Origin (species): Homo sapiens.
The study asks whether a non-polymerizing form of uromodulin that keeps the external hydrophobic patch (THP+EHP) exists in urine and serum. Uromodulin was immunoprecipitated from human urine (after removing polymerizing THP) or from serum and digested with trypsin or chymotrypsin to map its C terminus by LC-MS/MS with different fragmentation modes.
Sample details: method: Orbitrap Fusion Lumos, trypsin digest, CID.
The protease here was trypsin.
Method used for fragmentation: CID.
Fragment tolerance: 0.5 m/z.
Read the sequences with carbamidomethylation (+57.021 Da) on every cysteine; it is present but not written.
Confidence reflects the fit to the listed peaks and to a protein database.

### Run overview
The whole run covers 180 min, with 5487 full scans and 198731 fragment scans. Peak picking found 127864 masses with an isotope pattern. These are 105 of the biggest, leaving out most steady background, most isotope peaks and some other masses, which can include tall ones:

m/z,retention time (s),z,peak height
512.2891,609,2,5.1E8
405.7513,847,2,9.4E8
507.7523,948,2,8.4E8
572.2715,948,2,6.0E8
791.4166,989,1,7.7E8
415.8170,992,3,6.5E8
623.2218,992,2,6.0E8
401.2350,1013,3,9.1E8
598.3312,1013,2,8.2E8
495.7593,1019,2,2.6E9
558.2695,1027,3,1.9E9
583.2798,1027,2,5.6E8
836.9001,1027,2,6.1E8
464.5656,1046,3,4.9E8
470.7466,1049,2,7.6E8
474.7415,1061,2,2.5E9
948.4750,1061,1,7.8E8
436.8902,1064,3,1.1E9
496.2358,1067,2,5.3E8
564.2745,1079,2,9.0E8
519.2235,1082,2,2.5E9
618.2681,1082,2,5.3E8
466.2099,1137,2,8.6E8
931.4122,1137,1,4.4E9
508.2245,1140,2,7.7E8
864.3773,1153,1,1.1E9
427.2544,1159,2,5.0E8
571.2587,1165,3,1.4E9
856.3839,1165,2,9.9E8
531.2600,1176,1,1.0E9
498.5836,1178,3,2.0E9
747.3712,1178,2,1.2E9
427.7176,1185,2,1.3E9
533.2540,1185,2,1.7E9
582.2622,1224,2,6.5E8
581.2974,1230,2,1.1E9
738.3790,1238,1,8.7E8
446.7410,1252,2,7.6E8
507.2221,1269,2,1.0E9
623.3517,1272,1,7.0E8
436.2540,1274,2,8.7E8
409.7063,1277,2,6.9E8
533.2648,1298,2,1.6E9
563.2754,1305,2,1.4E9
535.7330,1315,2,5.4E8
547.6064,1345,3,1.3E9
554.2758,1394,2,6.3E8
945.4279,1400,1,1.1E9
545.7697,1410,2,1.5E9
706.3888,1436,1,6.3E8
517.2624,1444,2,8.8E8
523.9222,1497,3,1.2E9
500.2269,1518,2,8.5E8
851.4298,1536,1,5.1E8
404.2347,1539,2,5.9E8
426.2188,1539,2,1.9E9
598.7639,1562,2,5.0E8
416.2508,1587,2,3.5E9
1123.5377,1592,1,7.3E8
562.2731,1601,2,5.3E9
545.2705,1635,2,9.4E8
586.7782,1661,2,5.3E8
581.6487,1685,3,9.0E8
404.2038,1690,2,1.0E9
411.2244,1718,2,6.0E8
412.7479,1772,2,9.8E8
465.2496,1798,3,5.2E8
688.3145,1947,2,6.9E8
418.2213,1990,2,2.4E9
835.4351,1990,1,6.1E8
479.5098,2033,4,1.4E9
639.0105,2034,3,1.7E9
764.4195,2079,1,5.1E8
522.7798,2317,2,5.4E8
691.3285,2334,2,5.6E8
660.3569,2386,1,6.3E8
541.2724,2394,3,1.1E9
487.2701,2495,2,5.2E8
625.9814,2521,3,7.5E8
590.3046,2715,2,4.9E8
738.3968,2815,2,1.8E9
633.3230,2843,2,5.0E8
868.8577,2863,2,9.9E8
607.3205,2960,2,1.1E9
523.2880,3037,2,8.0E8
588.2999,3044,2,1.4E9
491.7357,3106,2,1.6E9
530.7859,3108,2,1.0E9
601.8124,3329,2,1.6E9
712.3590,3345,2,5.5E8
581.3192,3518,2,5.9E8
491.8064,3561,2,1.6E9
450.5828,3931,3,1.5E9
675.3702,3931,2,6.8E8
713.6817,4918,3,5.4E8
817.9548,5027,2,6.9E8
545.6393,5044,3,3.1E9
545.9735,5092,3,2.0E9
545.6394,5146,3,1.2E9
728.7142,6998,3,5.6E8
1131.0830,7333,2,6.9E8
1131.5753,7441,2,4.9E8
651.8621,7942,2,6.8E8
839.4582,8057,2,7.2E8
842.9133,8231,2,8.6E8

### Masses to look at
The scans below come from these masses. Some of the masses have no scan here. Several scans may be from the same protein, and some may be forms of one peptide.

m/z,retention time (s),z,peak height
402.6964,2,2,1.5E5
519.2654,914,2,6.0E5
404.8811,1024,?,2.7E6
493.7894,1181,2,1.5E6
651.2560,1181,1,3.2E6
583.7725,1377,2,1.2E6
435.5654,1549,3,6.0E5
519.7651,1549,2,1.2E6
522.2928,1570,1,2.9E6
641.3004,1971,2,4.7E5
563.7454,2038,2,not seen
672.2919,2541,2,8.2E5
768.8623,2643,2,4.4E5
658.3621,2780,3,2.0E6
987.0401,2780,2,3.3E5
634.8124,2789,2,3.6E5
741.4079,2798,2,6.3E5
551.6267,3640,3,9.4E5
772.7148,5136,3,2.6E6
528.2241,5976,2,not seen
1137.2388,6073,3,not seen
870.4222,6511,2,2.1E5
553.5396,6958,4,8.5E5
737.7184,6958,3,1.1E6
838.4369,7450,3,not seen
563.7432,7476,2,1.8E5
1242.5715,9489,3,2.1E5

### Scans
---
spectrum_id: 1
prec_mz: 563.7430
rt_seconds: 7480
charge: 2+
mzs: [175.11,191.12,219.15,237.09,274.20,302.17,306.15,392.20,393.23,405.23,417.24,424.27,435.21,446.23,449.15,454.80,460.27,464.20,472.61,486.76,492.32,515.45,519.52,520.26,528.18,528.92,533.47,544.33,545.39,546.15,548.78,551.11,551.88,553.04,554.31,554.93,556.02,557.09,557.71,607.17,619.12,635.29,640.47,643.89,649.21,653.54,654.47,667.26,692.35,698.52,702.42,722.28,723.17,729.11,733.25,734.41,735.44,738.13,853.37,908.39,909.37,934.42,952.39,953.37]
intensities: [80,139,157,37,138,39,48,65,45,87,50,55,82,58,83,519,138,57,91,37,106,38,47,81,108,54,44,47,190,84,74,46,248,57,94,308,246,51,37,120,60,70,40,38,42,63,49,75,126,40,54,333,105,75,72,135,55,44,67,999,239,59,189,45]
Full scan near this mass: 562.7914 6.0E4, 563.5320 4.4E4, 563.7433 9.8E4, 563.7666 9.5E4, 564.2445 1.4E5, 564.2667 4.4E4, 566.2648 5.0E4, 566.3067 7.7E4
Assigned peaks:
- y1, 175.11
- a2, 191.12
- b2, 219.15
- y2, 306.15
- b3, 405.23
- y6(2+), 454.80
- y3, 492.32
- b4, 520.26
- y7(2+), 528.18
- p-H2O(2+), 554.93
- y4 or a5, 607.17
- b5, 635.29
- y5, 722.28
- y5 isotope, 723.17
- y6, 908.39
- y6 isotope, 909.37
- b7-H2O, 934.42
- b7, 952.39
- b7 isotope, 953.37
Matches:
1. AFWDDWMR, almost certain

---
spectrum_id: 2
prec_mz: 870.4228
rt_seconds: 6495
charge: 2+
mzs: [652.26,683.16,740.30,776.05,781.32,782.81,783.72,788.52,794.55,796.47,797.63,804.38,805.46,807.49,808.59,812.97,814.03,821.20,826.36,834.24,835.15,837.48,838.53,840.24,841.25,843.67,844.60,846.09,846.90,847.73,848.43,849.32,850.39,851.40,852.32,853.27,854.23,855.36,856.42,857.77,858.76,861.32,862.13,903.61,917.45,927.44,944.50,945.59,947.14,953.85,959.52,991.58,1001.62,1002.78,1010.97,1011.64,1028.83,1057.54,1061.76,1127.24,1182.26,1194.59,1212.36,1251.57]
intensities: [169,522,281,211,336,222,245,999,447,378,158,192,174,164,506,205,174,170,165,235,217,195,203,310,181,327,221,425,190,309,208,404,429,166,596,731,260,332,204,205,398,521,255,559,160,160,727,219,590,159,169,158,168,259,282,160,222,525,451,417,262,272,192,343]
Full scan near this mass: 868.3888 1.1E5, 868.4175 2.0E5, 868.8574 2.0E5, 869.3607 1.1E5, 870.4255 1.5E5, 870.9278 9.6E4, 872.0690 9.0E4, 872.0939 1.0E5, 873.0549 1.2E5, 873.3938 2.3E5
Assigned peaks:
- y5, 652.26
- y6, 781.32
- b7, 796.47
- b7 isotope, 797.63
- p-H2O(2+), 861.32
- y7-NH3, 927.44
- y7, 944.50
- y7 isotope, 945.59
- b8, 959.52
- y8, 1057.54
- y9, 1194.59
- y10, 1251.57
Matches:
1. IFDLGHLYEEYQGR, almost certain

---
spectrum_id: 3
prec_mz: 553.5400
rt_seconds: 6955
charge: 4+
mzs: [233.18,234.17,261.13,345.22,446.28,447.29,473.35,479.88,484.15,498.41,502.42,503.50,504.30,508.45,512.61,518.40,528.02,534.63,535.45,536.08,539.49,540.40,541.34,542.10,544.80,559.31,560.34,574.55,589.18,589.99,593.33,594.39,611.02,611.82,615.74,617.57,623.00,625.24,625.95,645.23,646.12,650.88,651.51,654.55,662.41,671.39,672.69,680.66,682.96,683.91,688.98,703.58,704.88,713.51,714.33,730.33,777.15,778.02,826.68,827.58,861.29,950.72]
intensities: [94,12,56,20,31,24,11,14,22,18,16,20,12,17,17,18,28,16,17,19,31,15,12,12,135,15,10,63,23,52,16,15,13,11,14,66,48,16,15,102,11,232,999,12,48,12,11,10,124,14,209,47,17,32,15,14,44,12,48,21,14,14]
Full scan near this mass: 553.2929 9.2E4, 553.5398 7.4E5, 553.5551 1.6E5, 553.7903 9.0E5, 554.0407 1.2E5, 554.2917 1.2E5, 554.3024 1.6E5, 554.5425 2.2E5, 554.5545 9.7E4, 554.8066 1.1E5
Assigned peaks:
- a2, 233.18
- b2, 261.13
- y9(2+), 539.49
- y15(3+), 574.55
- y10(2+), 589.99
- y17-H2O(3+), 645.23
- b12-H2O(2+), 650.88
- y12(2+), 682.96
- y18(3+) or b18(3+), 688.98
Matches:
1. FLTEVEKN[+0.9840]ATALYHVEAFK, highly likely

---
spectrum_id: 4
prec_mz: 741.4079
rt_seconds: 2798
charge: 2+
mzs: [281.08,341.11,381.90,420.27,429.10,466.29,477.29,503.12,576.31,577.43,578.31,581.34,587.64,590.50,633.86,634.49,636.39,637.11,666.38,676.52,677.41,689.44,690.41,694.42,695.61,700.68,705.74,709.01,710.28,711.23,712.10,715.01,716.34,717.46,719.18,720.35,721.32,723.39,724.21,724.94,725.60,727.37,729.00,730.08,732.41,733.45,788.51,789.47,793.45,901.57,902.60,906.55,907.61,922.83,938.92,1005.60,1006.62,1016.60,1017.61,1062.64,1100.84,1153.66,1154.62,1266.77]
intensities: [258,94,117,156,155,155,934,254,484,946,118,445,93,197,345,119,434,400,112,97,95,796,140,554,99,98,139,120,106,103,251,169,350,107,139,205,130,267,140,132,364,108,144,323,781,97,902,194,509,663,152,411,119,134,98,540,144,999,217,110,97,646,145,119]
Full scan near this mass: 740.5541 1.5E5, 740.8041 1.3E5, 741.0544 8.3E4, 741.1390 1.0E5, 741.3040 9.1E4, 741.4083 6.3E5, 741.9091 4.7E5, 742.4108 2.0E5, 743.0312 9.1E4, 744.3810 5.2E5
Assigned peaks:
- y4, 420.27
- b4, 466.29
- y5, 477.29
- y6, 576.31
- y11(2+), 577.43
- b5, 581.34
- y12(2+), 633.86
- a6, 666.38
- y7, 689.44
- y7 isotope, 690.41
- b6, 694.42
- b6 isotope, 695.61
- p-H2O(2+), 732.41
- y8, 788.51
- y8 isotope, 789.47
- b7, 793.45
- y9, 901.57
- y9 isotope, 902.60
- b8, 906.55
- b8 isotope, 907.61
- b9, 1005.60
- b9 isotope, 1006.62
- y10, 1016.60
- y10 isotope, 1017.61
- b10, 1062.64
- y11, 1153.66
- y11 isotope, 1154.62
- y12, 1266.77
Matches:
1. SQIHDIVLVGGSTR, almost certain

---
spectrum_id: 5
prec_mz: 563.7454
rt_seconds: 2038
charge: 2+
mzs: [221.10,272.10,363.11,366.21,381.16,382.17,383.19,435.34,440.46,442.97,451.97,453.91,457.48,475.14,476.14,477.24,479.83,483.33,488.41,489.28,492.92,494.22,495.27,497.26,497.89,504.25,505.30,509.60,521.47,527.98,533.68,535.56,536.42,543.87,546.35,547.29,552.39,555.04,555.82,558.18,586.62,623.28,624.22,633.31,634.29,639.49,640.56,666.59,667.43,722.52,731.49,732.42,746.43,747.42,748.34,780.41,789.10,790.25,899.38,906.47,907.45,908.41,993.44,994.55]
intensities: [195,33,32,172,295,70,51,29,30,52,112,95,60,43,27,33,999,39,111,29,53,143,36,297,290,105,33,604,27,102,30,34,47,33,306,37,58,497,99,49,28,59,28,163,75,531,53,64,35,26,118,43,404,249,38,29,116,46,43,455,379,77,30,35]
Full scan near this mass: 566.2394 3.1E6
Assigned peaks:
- y2, 221.10
- y3-H2O, 363.11
- y3, 381.16
- y3 isotope, 382.17
- b7(2+), 453.91
- y4, 494.22
- y4 isotope, 495.27
- b8(2+), 497.26
- b4, 504.25
- b4 isotope, 505.30
- p-H2O(2+), 555.04
- y5, 623.28
- y5 isotope, 624.22
- b5, 633.31
- b5 isotope, 634.29
- b6, 746.43
- b6 isotope, 747.42
- y7, 899.38
- b7, 906.47
- b8, 993.44
Matches:
1. ARFEELCSD, almost certain

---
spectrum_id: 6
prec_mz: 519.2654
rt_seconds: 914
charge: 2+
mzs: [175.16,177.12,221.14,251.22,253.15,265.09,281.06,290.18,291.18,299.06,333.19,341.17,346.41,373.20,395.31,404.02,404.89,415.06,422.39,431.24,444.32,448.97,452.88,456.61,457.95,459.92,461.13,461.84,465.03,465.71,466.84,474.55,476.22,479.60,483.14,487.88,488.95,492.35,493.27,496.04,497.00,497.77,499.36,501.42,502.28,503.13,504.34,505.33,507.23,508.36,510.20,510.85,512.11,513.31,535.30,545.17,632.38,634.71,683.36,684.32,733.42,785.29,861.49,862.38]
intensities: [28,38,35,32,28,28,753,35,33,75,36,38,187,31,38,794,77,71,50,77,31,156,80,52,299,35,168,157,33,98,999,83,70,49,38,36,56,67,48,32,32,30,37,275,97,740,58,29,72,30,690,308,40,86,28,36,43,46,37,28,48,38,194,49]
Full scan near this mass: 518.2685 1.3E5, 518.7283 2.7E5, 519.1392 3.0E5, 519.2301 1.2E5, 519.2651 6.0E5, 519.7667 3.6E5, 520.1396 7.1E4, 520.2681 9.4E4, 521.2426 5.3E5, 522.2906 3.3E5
Assigned peaks:
- y2, 177.12
- b9-H2O(2+) or b4, 457.95
- b9(2+), 466.84
- y5-NH3, 476.22
- p-H2O(2+), 510.20
- b5, 545.17
- b6, 632.38
- b7, 733.42
- b8, 861.49
- b8 isotope, 862.38
Matches:
1. RTLSSSTQAS, almost certain

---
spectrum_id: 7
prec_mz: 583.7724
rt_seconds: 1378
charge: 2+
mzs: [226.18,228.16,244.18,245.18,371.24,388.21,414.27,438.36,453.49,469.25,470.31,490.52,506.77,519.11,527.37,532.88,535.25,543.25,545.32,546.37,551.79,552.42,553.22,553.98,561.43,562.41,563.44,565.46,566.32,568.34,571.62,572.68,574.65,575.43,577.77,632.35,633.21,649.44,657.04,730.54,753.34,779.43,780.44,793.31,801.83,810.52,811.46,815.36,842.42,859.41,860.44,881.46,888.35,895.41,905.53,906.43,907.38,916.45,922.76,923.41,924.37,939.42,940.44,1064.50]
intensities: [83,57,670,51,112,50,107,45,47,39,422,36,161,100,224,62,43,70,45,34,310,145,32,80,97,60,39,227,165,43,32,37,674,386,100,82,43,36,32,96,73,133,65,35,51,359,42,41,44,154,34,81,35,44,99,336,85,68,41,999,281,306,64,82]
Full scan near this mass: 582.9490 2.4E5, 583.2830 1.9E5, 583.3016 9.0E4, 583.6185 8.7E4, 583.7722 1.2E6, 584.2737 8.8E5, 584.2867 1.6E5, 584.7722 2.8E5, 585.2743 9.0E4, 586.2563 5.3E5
Assigned peaks:
- y2-H2O, 226.18
- b2, 228.16
- y2, 244.18
- b3-NH3, 371.24
- b3, 388.21
- y4, 414.27
- y8(2+), 470.31
- y9(2+), 527.37
- b4, 535.25
- y5, 561.43
- p-H2O(2+), 574.65
- y6, 632.35
- y6 isotope, 633.21
- b6, 753.34
- y7, 779.43
- y7 isotope, 780.44
- b7-NH3, 793.31
- b7, 810.52
- b7 isotope, 811.46
- a8, 895.41
- b8-NH3, 906.43
- b8-NH3 isotope, 907.38
- b8, 923.41
- b8 isotope, 924.37
- y8, 939.42
- y8 isotope, 940.44
Matches:
1. LNCM[+15.9949]AM[+15.9949]GIPK, almost certain

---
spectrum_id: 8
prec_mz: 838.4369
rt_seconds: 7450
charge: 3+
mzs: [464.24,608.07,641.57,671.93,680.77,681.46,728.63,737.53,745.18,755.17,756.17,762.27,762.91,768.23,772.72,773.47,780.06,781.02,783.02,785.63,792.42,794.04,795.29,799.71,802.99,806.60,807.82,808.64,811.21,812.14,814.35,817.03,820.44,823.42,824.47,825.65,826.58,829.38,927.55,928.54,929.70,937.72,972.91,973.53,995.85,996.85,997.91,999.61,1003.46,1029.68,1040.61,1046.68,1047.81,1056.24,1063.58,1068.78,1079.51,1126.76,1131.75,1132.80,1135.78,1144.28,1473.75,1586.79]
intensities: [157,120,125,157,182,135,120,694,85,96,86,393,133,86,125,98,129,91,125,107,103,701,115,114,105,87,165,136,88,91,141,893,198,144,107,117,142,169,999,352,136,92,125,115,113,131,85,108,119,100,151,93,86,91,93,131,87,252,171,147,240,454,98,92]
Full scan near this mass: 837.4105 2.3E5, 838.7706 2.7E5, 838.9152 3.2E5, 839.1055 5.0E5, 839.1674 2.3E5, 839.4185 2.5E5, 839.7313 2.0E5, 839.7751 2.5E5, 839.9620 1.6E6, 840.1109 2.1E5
Assigned peaks:
- y9(2+), 464.24
- b12(2+), 671.93
- b13(2+), 737.53
- b14(2+), 794.04
- y15(2+), 829.38
- y9, 927.55
- y17(2+), 937.72
- y18(2+), 972.91
- y19(2+), 1029.68
- y10, 1040.61
- b10-NH3, 1063.58
- b20(2+), 1079.51
- b21-H2O(2+), 1126.76
- b21(2+), 1135.78
- y21(2+), 1144.28
- b13, 1473.75
- b14, 1586.79
Matches:
1. IINDLAN[+0.9840]TSHVYMLPN[+0.9840]GTLSIPK, highly likely
2. IIN[+0.9840]DLANTSHVYMLPN[+0.9840]GTLSIPK, less likely
The fragments leave the site open.

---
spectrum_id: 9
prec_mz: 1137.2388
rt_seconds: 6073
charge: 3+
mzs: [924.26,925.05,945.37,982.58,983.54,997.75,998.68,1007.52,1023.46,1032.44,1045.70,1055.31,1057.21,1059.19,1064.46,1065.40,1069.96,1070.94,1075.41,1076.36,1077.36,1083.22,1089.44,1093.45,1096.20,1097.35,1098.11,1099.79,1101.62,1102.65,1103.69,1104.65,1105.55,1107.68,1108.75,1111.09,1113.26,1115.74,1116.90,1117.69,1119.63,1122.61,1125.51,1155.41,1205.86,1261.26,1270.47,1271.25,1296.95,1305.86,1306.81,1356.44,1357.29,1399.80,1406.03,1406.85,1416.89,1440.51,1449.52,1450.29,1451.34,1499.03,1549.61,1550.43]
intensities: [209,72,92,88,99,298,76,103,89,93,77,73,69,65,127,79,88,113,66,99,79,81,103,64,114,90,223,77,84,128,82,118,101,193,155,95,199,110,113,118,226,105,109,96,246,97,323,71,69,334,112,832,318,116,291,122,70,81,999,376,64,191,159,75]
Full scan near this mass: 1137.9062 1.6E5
Assigned peaks:
- y16(2+), 924.26
- b10-H2O, 982.58
- y17(2+), 997.75
- b11, 1101.62
- y20(2+), 1155.41
- y21(2+), 1205.86
- y22(2+), 1270.47
- y23(2+), 1305.86
- y24(2+), 1356.44
- y25(2+), 1406.03
- b14, 1416.89
- y26(2+), 1449.52
- y27(2+), 1499.03
- y28(2+), 1549.61
Matches:
1. SPQTVSVTAETDTVFPCEATGKPKPFVTWTK, highly likely

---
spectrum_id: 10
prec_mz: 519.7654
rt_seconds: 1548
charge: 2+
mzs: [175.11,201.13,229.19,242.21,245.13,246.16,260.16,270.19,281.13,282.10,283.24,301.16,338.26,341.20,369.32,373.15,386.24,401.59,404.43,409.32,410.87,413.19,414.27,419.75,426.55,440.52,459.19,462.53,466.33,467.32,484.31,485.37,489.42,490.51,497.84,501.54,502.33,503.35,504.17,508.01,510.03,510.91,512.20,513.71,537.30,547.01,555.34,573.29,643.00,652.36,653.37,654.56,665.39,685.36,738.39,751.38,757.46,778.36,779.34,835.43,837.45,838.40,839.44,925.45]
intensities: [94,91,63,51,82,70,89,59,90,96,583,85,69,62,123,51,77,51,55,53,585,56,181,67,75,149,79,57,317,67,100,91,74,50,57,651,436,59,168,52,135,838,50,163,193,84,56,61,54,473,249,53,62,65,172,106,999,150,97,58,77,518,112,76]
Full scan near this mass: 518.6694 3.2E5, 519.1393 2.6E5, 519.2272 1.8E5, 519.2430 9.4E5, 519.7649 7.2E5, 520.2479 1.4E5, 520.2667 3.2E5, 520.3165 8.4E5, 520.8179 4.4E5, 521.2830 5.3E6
Assigned peaks:
- y1, 175.11
- b2, 201.13
- a3, 260.16
- b3-H2O, 270.19
- y2, 338.26
- b4-H2O, 369.32
- y3, 409.32
- y8-H2O(2+), 410.87
- y8(2+), 419.75
- y4, 466.33
- y4 isotope, 467.32
- b5-H2O, 484.31
- p-H2O(2+), 510.91
- y5, 537.30
- b6-H2O, 555.34
- b6, 573.29
- y6, 652.36
- y6 isotope, 653.37
- y7, 751.38
- y8, 838.40
- y8 isotope, 839.44
- y9, 925.45
Matches:
1. LSSVDAGAYR, almost certain

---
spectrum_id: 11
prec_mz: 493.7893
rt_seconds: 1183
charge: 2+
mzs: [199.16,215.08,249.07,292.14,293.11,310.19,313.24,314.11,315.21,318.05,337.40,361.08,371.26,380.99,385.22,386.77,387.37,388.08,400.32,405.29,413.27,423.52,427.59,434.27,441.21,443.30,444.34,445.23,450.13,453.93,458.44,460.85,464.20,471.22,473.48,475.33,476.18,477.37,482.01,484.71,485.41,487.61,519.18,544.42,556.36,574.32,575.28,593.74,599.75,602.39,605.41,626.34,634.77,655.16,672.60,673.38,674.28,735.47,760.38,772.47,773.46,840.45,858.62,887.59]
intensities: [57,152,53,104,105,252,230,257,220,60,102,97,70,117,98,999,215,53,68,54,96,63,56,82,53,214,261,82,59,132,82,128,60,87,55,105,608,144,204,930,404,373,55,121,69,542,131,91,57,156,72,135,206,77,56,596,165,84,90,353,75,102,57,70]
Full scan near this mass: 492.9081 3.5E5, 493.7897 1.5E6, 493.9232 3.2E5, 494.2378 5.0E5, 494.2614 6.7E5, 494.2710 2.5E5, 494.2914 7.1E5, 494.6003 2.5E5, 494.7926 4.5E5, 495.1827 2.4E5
Assigned peaks:
- b2, 215.08
- b3, 314.11
- y3, 315.21
- y6(2+), 337.40
- a4 or b7(2+), 385.22
- y7(2+), 386.77
- b4, 413.27
- y4, 443.30
- y8(2+), 444.34
- p-H2O(2+), 484.71
- y5-H2O, 556.36
- y5, 574.32
- y5 isotope, 575.28
- y6, 673.38
- y6 isotope, 674.28
- y7, 772.47
- y7 isotope, 773.46
- b8, 840.45
- y8, 887.59
Matches:
1. VDVVMKPAK, almost certain

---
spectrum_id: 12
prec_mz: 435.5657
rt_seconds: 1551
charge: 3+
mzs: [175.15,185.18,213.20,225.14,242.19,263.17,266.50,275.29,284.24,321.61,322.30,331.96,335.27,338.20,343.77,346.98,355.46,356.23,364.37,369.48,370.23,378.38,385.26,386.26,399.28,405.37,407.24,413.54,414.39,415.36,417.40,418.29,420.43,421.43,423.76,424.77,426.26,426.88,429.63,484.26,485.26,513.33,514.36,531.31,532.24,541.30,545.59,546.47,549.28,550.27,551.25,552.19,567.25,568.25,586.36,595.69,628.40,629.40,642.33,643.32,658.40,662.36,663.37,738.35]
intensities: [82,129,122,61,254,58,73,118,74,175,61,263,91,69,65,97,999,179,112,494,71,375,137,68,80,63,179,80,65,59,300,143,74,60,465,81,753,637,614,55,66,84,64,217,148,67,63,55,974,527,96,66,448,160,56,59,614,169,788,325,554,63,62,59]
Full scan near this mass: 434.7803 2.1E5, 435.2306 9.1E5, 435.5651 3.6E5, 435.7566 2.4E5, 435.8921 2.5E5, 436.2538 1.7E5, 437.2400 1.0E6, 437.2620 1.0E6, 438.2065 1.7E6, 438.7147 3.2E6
Assigned peaks:
- b2, 242.19
- y5(2+), 275.29
- b5(2+), 321.61
- y9(3+), 355.46
- y5, 549.28
- b5, 642.33
- b5 isotope, 643.32
- b6-H2O, 738.35
Matches:
1. QLREDNTTSIK, highly likely

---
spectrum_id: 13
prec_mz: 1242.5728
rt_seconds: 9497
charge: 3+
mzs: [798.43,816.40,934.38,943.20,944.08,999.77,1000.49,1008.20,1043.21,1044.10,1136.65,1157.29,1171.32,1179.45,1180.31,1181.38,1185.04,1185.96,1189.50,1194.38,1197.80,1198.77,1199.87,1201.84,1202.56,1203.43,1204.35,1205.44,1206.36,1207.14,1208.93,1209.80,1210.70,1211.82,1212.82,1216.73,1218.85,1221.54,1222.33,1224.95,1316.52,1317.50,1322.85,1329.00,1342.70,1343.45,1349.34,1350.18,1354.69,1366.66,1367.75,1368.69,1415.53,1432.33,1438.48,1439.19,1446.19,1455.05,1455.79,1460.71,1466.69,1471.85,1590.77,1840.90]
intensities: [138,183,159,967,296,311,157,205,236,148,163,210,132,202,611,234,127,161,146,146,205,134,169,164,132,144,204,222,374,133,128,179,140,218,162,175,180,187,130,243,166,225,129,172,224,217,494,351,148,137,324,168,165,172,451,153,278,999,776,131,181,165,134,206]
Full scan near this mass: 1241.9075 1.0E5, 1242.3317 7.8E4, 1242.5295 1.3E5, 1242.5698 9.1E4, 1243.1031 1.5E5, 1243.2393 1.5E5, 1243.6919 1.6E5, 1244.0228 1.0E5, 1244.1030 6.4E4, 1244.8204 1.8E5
Assigned peaks:
- b8-H2O, 798.43
- b8, 816.40
- y18(2+), 943.20
- y19(2+), 999.77
- y20(2+), 1043.21
- y22(2+), 1179.45
- y11, 1202.56
- y12, 1316.52
- y25(2+), 1349.34
- b13, 1366.66
- y13, 1415.53
- y27(2+), 1455.05
Matches:
1. VDCVATGLPNPEISWSLPDGSLVNSFM[+15.9949]QSDDSGGR at M+2, highly likely

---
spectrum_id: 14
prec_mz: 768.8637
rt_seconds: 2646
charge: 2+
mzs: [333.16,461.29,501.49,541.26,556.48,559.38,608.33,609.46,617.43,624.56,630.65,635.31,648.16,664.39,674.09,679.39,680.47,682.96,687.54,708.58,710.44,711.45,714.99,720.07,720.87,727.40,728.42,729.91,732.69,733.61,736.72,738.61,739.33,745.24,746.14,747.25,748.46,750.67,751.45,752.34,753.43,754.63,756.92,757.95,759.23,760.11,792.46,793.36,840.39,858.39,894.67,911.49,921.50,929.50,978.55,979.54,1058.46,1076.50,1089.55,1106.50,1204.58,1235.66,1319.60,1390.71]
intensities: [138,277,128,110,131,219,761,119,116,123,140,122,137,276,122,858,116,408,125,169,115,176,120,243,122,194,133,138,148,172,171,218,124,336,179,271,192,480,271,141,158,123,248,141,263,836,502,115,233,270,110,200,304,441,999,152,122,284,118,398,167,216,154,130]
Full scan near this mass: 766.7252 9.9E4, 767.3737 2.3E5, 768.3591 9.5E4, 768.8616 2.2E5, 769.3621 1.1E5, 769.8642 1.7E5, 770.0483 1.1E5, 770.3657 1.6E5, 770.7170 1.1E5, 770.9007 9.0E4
Assigned peaks:
- y3, 333.16
- y4, 461.29
- b5-H2O, 541.26
- b5, 559.38
- y5, 608.33
- y5 isotope, 609.46
- y6, 679.39
- y6 isotope, 680.47
- y12(2+), 682.96
- b7-H2O, 727.40
- b7, 745.24
- b7 isotope, 746.14
- p-H2O(2+), 760.11
- y7, 792.46
- y7 isotope, 793.36
- b8-H2O, 840.39
- b8, 858.39
- b9-H2O, 911.49
- y8, 921.50
- b9, 929.50
- y9, 978.55
- y9 isotope, 979.54
- b10-H2O, 1058.46
- b10, 1076.50
- y10-NH3, 1089.55
- y10, 1106.50
- b11, 1204.58
- y11, 1235.66
- b12, 1319.60
- b13, 1390.71
Matches:
1. TAEEQGELAFQDAK, almost certain

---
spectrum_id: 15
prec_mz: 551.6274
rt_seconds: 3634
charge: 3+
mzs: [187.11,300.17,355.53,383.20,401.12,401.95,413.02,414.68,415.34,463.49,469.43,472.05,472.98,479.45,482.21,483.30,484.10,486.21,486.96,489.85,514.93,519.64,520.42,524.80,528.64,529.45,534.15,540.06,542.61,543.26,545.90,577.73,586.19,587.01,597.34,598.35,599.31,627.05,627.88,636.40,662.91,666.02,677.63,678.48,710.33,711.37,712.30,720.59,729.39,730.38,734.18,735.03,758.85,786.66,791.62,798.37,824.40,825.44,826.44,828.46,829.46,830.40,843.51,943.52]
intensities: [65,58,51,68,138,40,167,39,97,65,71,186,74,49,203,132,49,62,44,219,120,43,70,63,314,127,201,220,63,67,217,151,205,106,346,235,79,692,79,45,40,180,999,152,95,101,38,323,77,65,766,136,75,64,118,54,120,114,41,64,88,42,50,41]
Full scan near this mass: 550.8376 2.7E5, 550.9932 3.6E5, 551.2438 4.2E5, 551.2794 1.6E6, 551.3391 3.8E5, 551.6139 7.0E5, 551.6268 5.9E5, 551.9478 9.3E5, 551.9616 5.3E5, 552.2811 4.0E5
Assigned peaks:
- b2, 187.11
- b3, 300.17
- b4-H2O, 383.20
- b4, 401.12
- b4 isotope, 401.95
- y7(2+), 413.02
- b7(2+), 415.34
- y8(2+), 469.43
- y12(3+), 489.85
- y9(2+), 534.15
- p-H2O(3+), 545.90
- y10(2+), 627.05
- y11(2+), 677.63
- y6-NH3, 710.33
- y12(2+), 734.18
- y13(2+), 791.62
- y7, 824.40
- b7, 829.46
- b7 isotope, 830.40
Matches:
1. ADITWELPDKSHLK, almost certain

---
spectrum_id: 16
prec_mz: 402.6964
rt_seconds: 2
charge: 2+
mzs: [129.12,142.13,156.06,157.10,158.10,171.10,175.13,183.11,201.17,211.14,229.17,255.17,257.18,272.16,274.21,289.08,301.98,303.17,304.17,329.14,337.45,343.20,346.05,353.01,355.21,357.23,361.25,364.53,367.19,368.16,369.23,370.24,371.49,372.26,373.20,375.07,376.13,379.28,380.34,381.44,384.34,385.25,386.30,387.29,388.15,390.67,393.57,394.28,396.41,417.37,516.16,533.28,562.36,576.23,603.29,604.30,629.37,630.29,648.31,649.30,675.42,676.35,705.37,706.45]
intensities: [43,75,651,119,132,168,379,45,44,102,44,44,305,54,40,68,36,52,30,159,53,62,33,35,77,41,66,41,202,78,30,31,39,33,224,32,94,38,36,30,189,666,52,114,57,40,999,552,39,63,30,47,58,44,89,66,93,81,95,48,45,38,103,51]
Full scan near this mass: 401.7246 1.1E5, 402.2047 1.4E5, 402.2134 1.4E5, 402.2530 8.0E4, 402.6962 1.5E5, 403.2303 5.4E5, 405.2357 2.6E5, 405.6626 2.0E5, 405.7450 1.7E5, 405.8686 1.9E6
Assigned peaks:
- y1-NH3, 158.10
- y1, 175.13
- b2-H2O, 183.11
- b2, 201.17
- b3, 272.16
- y2, 303.17
- b4, 387.29
- p-H2O(2+), 393.57
- y4, 533.28
- y6, 705.37
- y6 isotope, 706.45
Matches:
1. VTADDQR, more likely than not

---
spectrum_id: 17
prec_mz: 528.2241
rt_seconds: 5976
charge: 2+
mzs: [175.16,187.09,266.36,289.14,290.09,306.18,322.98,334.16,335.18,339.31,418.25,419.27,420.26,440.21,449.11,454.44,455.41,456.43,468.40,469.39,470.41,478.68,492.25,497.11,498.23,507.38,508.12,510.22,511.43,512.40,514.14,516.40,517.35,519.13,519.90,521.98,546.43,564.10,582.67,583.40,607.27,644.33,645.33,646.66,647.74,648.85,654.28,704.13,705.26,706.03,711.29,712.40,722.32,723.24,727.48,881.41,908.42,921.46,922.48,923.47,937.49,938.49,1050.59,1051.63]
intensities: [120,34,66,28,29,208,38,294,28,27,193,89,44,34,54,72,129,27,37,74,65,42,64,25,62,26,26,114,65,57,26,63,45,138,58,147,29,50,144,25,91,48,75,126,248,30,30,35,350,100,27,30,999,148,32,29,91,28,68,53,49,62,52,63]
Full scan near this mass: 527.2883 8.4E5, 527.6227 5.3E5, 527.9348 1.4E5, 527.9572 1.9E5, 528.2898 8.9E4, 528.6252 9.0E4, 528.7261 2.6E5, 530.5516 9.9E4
Relative to scan 1, this peptide measures about 71.04 Da lighter. Recurring here: scan 1's y1, y3, y5 and y6. Shifted by that mass: that scan's b3 to 334.16 (b2 here), b4 to 449.11 (b3 here), b7 to 881.41 (b6 here).
Assigned peaks:
- y1, 175.16
- y2-NH3, 289.14
- y2 or a2, 306.18
- b2, 334.16
- b3, 449.11
- y3, 492.25
- p-H2O(2+), 519.13
- y4, 607.27
- y5-NH3, 705.26
- y5, 722.32
- y5 isotope, 723.24
- b6, 881.41
- y6, 908.42
Matches:
1. FWDDWMR, almost certain

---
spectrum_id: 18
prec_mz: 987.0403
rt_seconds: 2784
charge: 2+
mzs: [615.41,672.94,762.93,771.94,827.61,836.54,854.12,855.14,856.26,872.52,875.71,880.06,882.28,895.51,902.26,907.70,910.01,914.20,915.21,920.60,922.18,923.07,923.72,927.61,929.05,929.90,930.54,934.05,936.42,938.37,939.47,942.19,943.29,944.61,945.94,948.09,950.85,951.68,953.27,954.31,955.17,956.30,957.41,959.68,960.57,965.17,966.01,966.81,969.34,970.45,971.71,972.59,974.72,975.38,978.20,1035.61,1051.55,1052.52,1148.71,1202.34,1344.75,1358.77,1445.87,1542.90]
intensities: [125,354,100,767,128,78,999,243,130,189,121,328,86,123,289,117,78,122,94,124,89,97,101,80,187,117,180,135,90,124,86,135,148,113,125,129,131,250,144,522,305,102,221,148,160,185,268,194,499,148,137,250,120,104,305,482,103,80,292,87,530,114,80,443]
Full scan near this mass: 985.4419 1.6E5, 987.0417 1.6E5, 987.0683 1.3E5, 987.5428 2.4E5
Assigned peaks:
- y6, 615.41
- y12(2+), 672.94
- y14(2+), 771.94
- y15(2+), 836.54
- y8, 872.52
- y16(2+), 880.06
- b17(2+), 914.20
- b9-H2O, 920.60
- y17(2+), 930.54
- p-H2O(2+), 978.20
- y9, 1035.61
- y10, 1148.71
- y12, 1344.75
- b12, 1358.77
- y13, 1445.87
- y14, 1542.90
Matches:
1. ITSEPTPVIYTRPGNTVK, almost certain

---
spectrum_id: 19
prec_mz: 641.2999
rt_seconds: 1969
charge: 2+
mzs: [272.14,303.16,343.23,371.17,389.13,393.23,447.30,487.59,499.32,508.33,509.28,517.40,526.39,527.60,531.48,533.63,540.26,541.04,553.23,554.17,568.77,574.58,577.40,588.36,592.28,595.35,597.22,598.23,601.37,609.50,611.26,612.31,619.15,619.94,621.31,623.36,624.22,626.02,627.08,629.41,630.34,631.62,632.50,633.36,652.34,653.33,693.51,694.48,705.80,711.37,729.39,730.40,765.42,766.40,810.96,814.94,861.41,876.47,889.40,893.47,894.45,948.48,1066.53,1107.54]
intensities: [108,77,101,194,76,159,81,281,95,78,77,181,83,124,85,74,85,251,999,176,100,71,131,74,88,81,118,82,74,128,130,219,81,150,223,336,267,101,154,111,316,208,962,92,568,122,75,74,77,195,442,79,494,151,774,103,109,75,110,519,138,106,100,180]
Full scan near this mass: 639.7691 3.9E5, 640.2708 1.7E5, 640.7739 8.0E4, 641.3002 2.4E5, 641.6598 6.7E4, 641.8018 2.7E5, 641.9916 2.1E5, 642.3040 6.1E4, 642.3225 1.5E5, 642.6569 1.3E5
Assigned peaks:
- b3-H2O, 272.14
- b4-H2O, 371.17
- b4, 389.13
- y3, 393.23
- y7(2+), 447.30
- b5-H2O, 499.32
- b5, 517.40
- y9(2+), 540.26
- y4, 553.23
- y4 isotope, 554.17
- b6-H2O, 612.31
- b6, 630.34
- p-H2O(2+), 632.50
- y5, 652.34
- y5 isotope, 653.33
- b7-H2O, 711.37
- b7, 729.39
- b7 isotope, 730.40
- y6, 765.42
- y6 isotope, 766.40
- a8, 861.41
- y7-NH3, 876.47
- b8, 889.40
- y7, 893.47
- y7 isotope, 894.45
- b10, 1107.54
Matches:
1. SDSVQLVCM[+15.9949]AR, almost certain

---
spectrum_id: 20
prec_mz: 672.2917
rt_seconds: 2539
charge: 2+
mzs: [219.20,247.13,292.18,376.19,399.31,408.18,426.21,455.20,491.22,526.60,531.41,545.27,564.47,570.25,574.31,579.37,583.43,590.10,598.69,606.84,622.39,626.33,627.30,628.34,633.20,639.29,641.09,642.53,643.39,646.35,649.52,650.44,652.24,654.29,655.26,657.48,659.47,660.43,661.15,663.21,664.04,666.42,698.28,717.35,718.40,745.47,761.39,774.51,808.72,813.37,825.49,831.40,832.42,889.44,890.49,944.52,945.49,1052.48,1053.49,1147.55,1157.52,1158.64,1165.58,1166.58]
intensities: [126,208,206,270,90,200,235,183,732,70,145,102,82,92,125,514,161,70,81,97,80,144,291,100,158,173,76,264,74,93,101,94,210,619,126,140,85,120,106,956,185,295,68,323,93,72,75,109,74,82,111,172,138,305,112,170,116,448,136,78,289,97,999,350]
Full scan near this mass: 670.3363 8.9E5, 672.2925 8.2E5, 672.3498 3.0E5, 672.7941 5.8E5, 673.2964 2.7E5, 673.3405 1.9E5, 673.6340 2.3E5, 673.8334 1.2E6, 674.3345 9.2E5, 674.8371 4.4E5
Assigned peaks:
- y2, 292.18
- y3, 455.20
- b5, 531.41
- y4, 570.25
- y10(2+), 579.37
- b11(2+), 583.43
- y5, 627.30
- b6, 646.35
- p-H2O(2+), 663.21
- y6, 698.28
- b7, 717.35
- b7 isotope, 718.40
- b8, 774.51
- y7, 813.37
- b9, 889.44
- b9 isotope, 890.49
- b10, 1052.48
- b10 isotope, 1053.49
- b11-H2O, 1147.55
- y10, 1157.52
- y10 isotope, 1158.64
- b11, 1165.58
- b11 isotope, 1166.58
Matches:
1. SVTDKDAGDYLC, almost certain

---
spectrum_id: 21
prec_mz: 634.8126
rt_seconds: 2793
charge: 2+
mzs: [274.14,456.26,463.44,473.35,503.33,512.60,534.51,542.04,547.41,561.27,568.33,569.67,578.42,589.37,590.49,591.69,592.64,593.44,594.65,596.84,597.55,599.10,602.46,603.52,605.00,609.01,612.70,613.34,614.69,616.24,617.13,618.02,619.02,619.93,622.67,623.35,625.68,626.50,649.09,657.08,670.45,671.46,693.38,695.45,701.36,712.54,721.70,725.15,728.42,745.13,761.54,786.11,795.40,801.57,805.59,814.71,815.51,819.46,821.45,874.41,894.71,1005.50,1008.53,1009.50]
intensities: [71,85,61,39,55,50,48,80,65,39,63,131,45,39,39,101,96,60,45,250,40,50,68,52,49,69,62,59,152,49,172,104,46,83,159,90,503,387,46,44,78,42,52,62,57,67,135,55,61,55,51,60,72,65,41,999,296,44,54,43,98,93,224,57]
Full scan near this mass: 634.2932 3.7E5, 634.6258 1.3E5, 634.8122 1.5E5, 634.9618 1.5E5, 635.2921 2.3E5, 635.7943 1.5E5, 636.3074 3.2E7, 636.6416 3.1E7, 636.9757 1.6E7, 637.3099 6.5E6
Assigned peaks:
- y4-NH3, 456.26
- y4, 473.35
- b5, 568.33
- p-H2O(2+), 625.68
- y6, 701.36
- y9, 1008.53
- y9 isotope, 1009.50
Matches:
1. IFSGYVENPDK, about even

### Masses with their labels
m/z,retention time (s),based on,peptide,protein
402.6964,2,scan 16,VTADDQR (uncertain),-
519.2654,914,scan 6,RTLSSSTQAS,HSPA8 (or a close relative)
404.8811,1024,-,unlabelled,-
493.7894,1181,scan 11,VDVVMKPAK,MXRA5
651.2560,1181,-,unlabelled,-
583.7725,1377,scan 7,LNCM[+15.9949]AM[+15.9949]GIPK,MXRA5
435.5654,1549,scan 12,QLREDNTTSIK,CCDC144A (or a close relative)
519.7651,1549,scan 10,LSSVDAGAYR,MXRA5
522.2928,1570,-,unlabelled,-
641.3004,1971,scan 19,SDSVQLVCM[+15.9949]AR,MXRA5
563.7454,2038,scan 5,ARFEELCSD,HSPA1A (or a close relative)
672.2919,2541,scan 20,SVTDKDAGDYLC,MXRA5
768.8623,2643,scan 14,TAEEQGELAFQDAK,"KRT80 (or a close relative), a contaminant"
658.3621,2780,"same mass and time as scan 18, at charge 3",ITSEPTPVIYTRPGNTVK,MXRA5
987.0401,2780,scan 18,ITSEPTPVIYTRPGNTVK,MXRA5
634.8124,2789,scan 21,IFSGYVENPDK (only a guess),"ACSM2B, if the peptide is right"
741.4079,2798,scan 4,SQIHDIVLVGGSTR,HSPA8
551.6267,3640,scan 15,ADITWELPDKSHLK,MXRA5
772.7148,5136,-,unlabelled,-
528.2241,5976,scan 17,FWDDWMR,MGAT1
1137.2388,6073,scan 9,SPQTVSVTAETDTVFPCEATGKPKPFVTWTK,MXRA5
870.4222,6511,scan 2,IFDLGHLYEEYQGR,"KRT80 (or a close relative), a contaminant"
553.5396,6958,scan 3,FLTEVEKN[+0.9840]ATALYHVEAFK,MINPP1
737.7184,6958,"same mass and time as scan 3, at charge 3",FLTEVEKN[+0.9840]ATALYHVEAFK,MINPP1
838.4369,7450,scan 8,IINDLAN[+0.9840]TSHVYMLPN[+0.9840]GTLSIPK (site uncertain),MXRA5
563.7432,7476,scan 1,AFWDDWMR,MGAT1
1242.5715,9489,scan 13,VDCVATGLPNPEISWSLPDGSLVNSFM[+15.9949]QSDDSGGR at M+2,MXRA5

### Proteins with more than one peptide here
- Scans 1 and 17: 2 peptides of Alpha-1,3-mannosyl-glycoprotein 2-beta-N-acetylglucosaminyltransferase (MGAT1, P26572). These scans cover residues 286-293 of its 445 residues.
- Scans 2 and 14: 2 peptides of Keratin, type II cytoskeletal 80 (KRT80, Q6KB66), a common contaminant. These scans cover residues 125-138 and 329-342 of its 452 residues.
- Scans 4 and 6: 2 peptides of Heat shock cognate 71 kDa protein (HSPA8, P11142). These scans cover residues 272-281 and 329-342 of its 646 residues. 1 of the peptides could also come from a close relative.
- Scans 7, 8, 9, 10, 11, 13, 15, 18, 19 and 20: 10 peptides of Matrix-remodeling-associated protein 5 (MXRA5, Q9NR99). These scans cover residues 618-640, 1859-1889, 2210-2221, 2236-2244, 2263-2297, 2511-2521, 2606-2615 and 2735-2776 of its 2828 residues.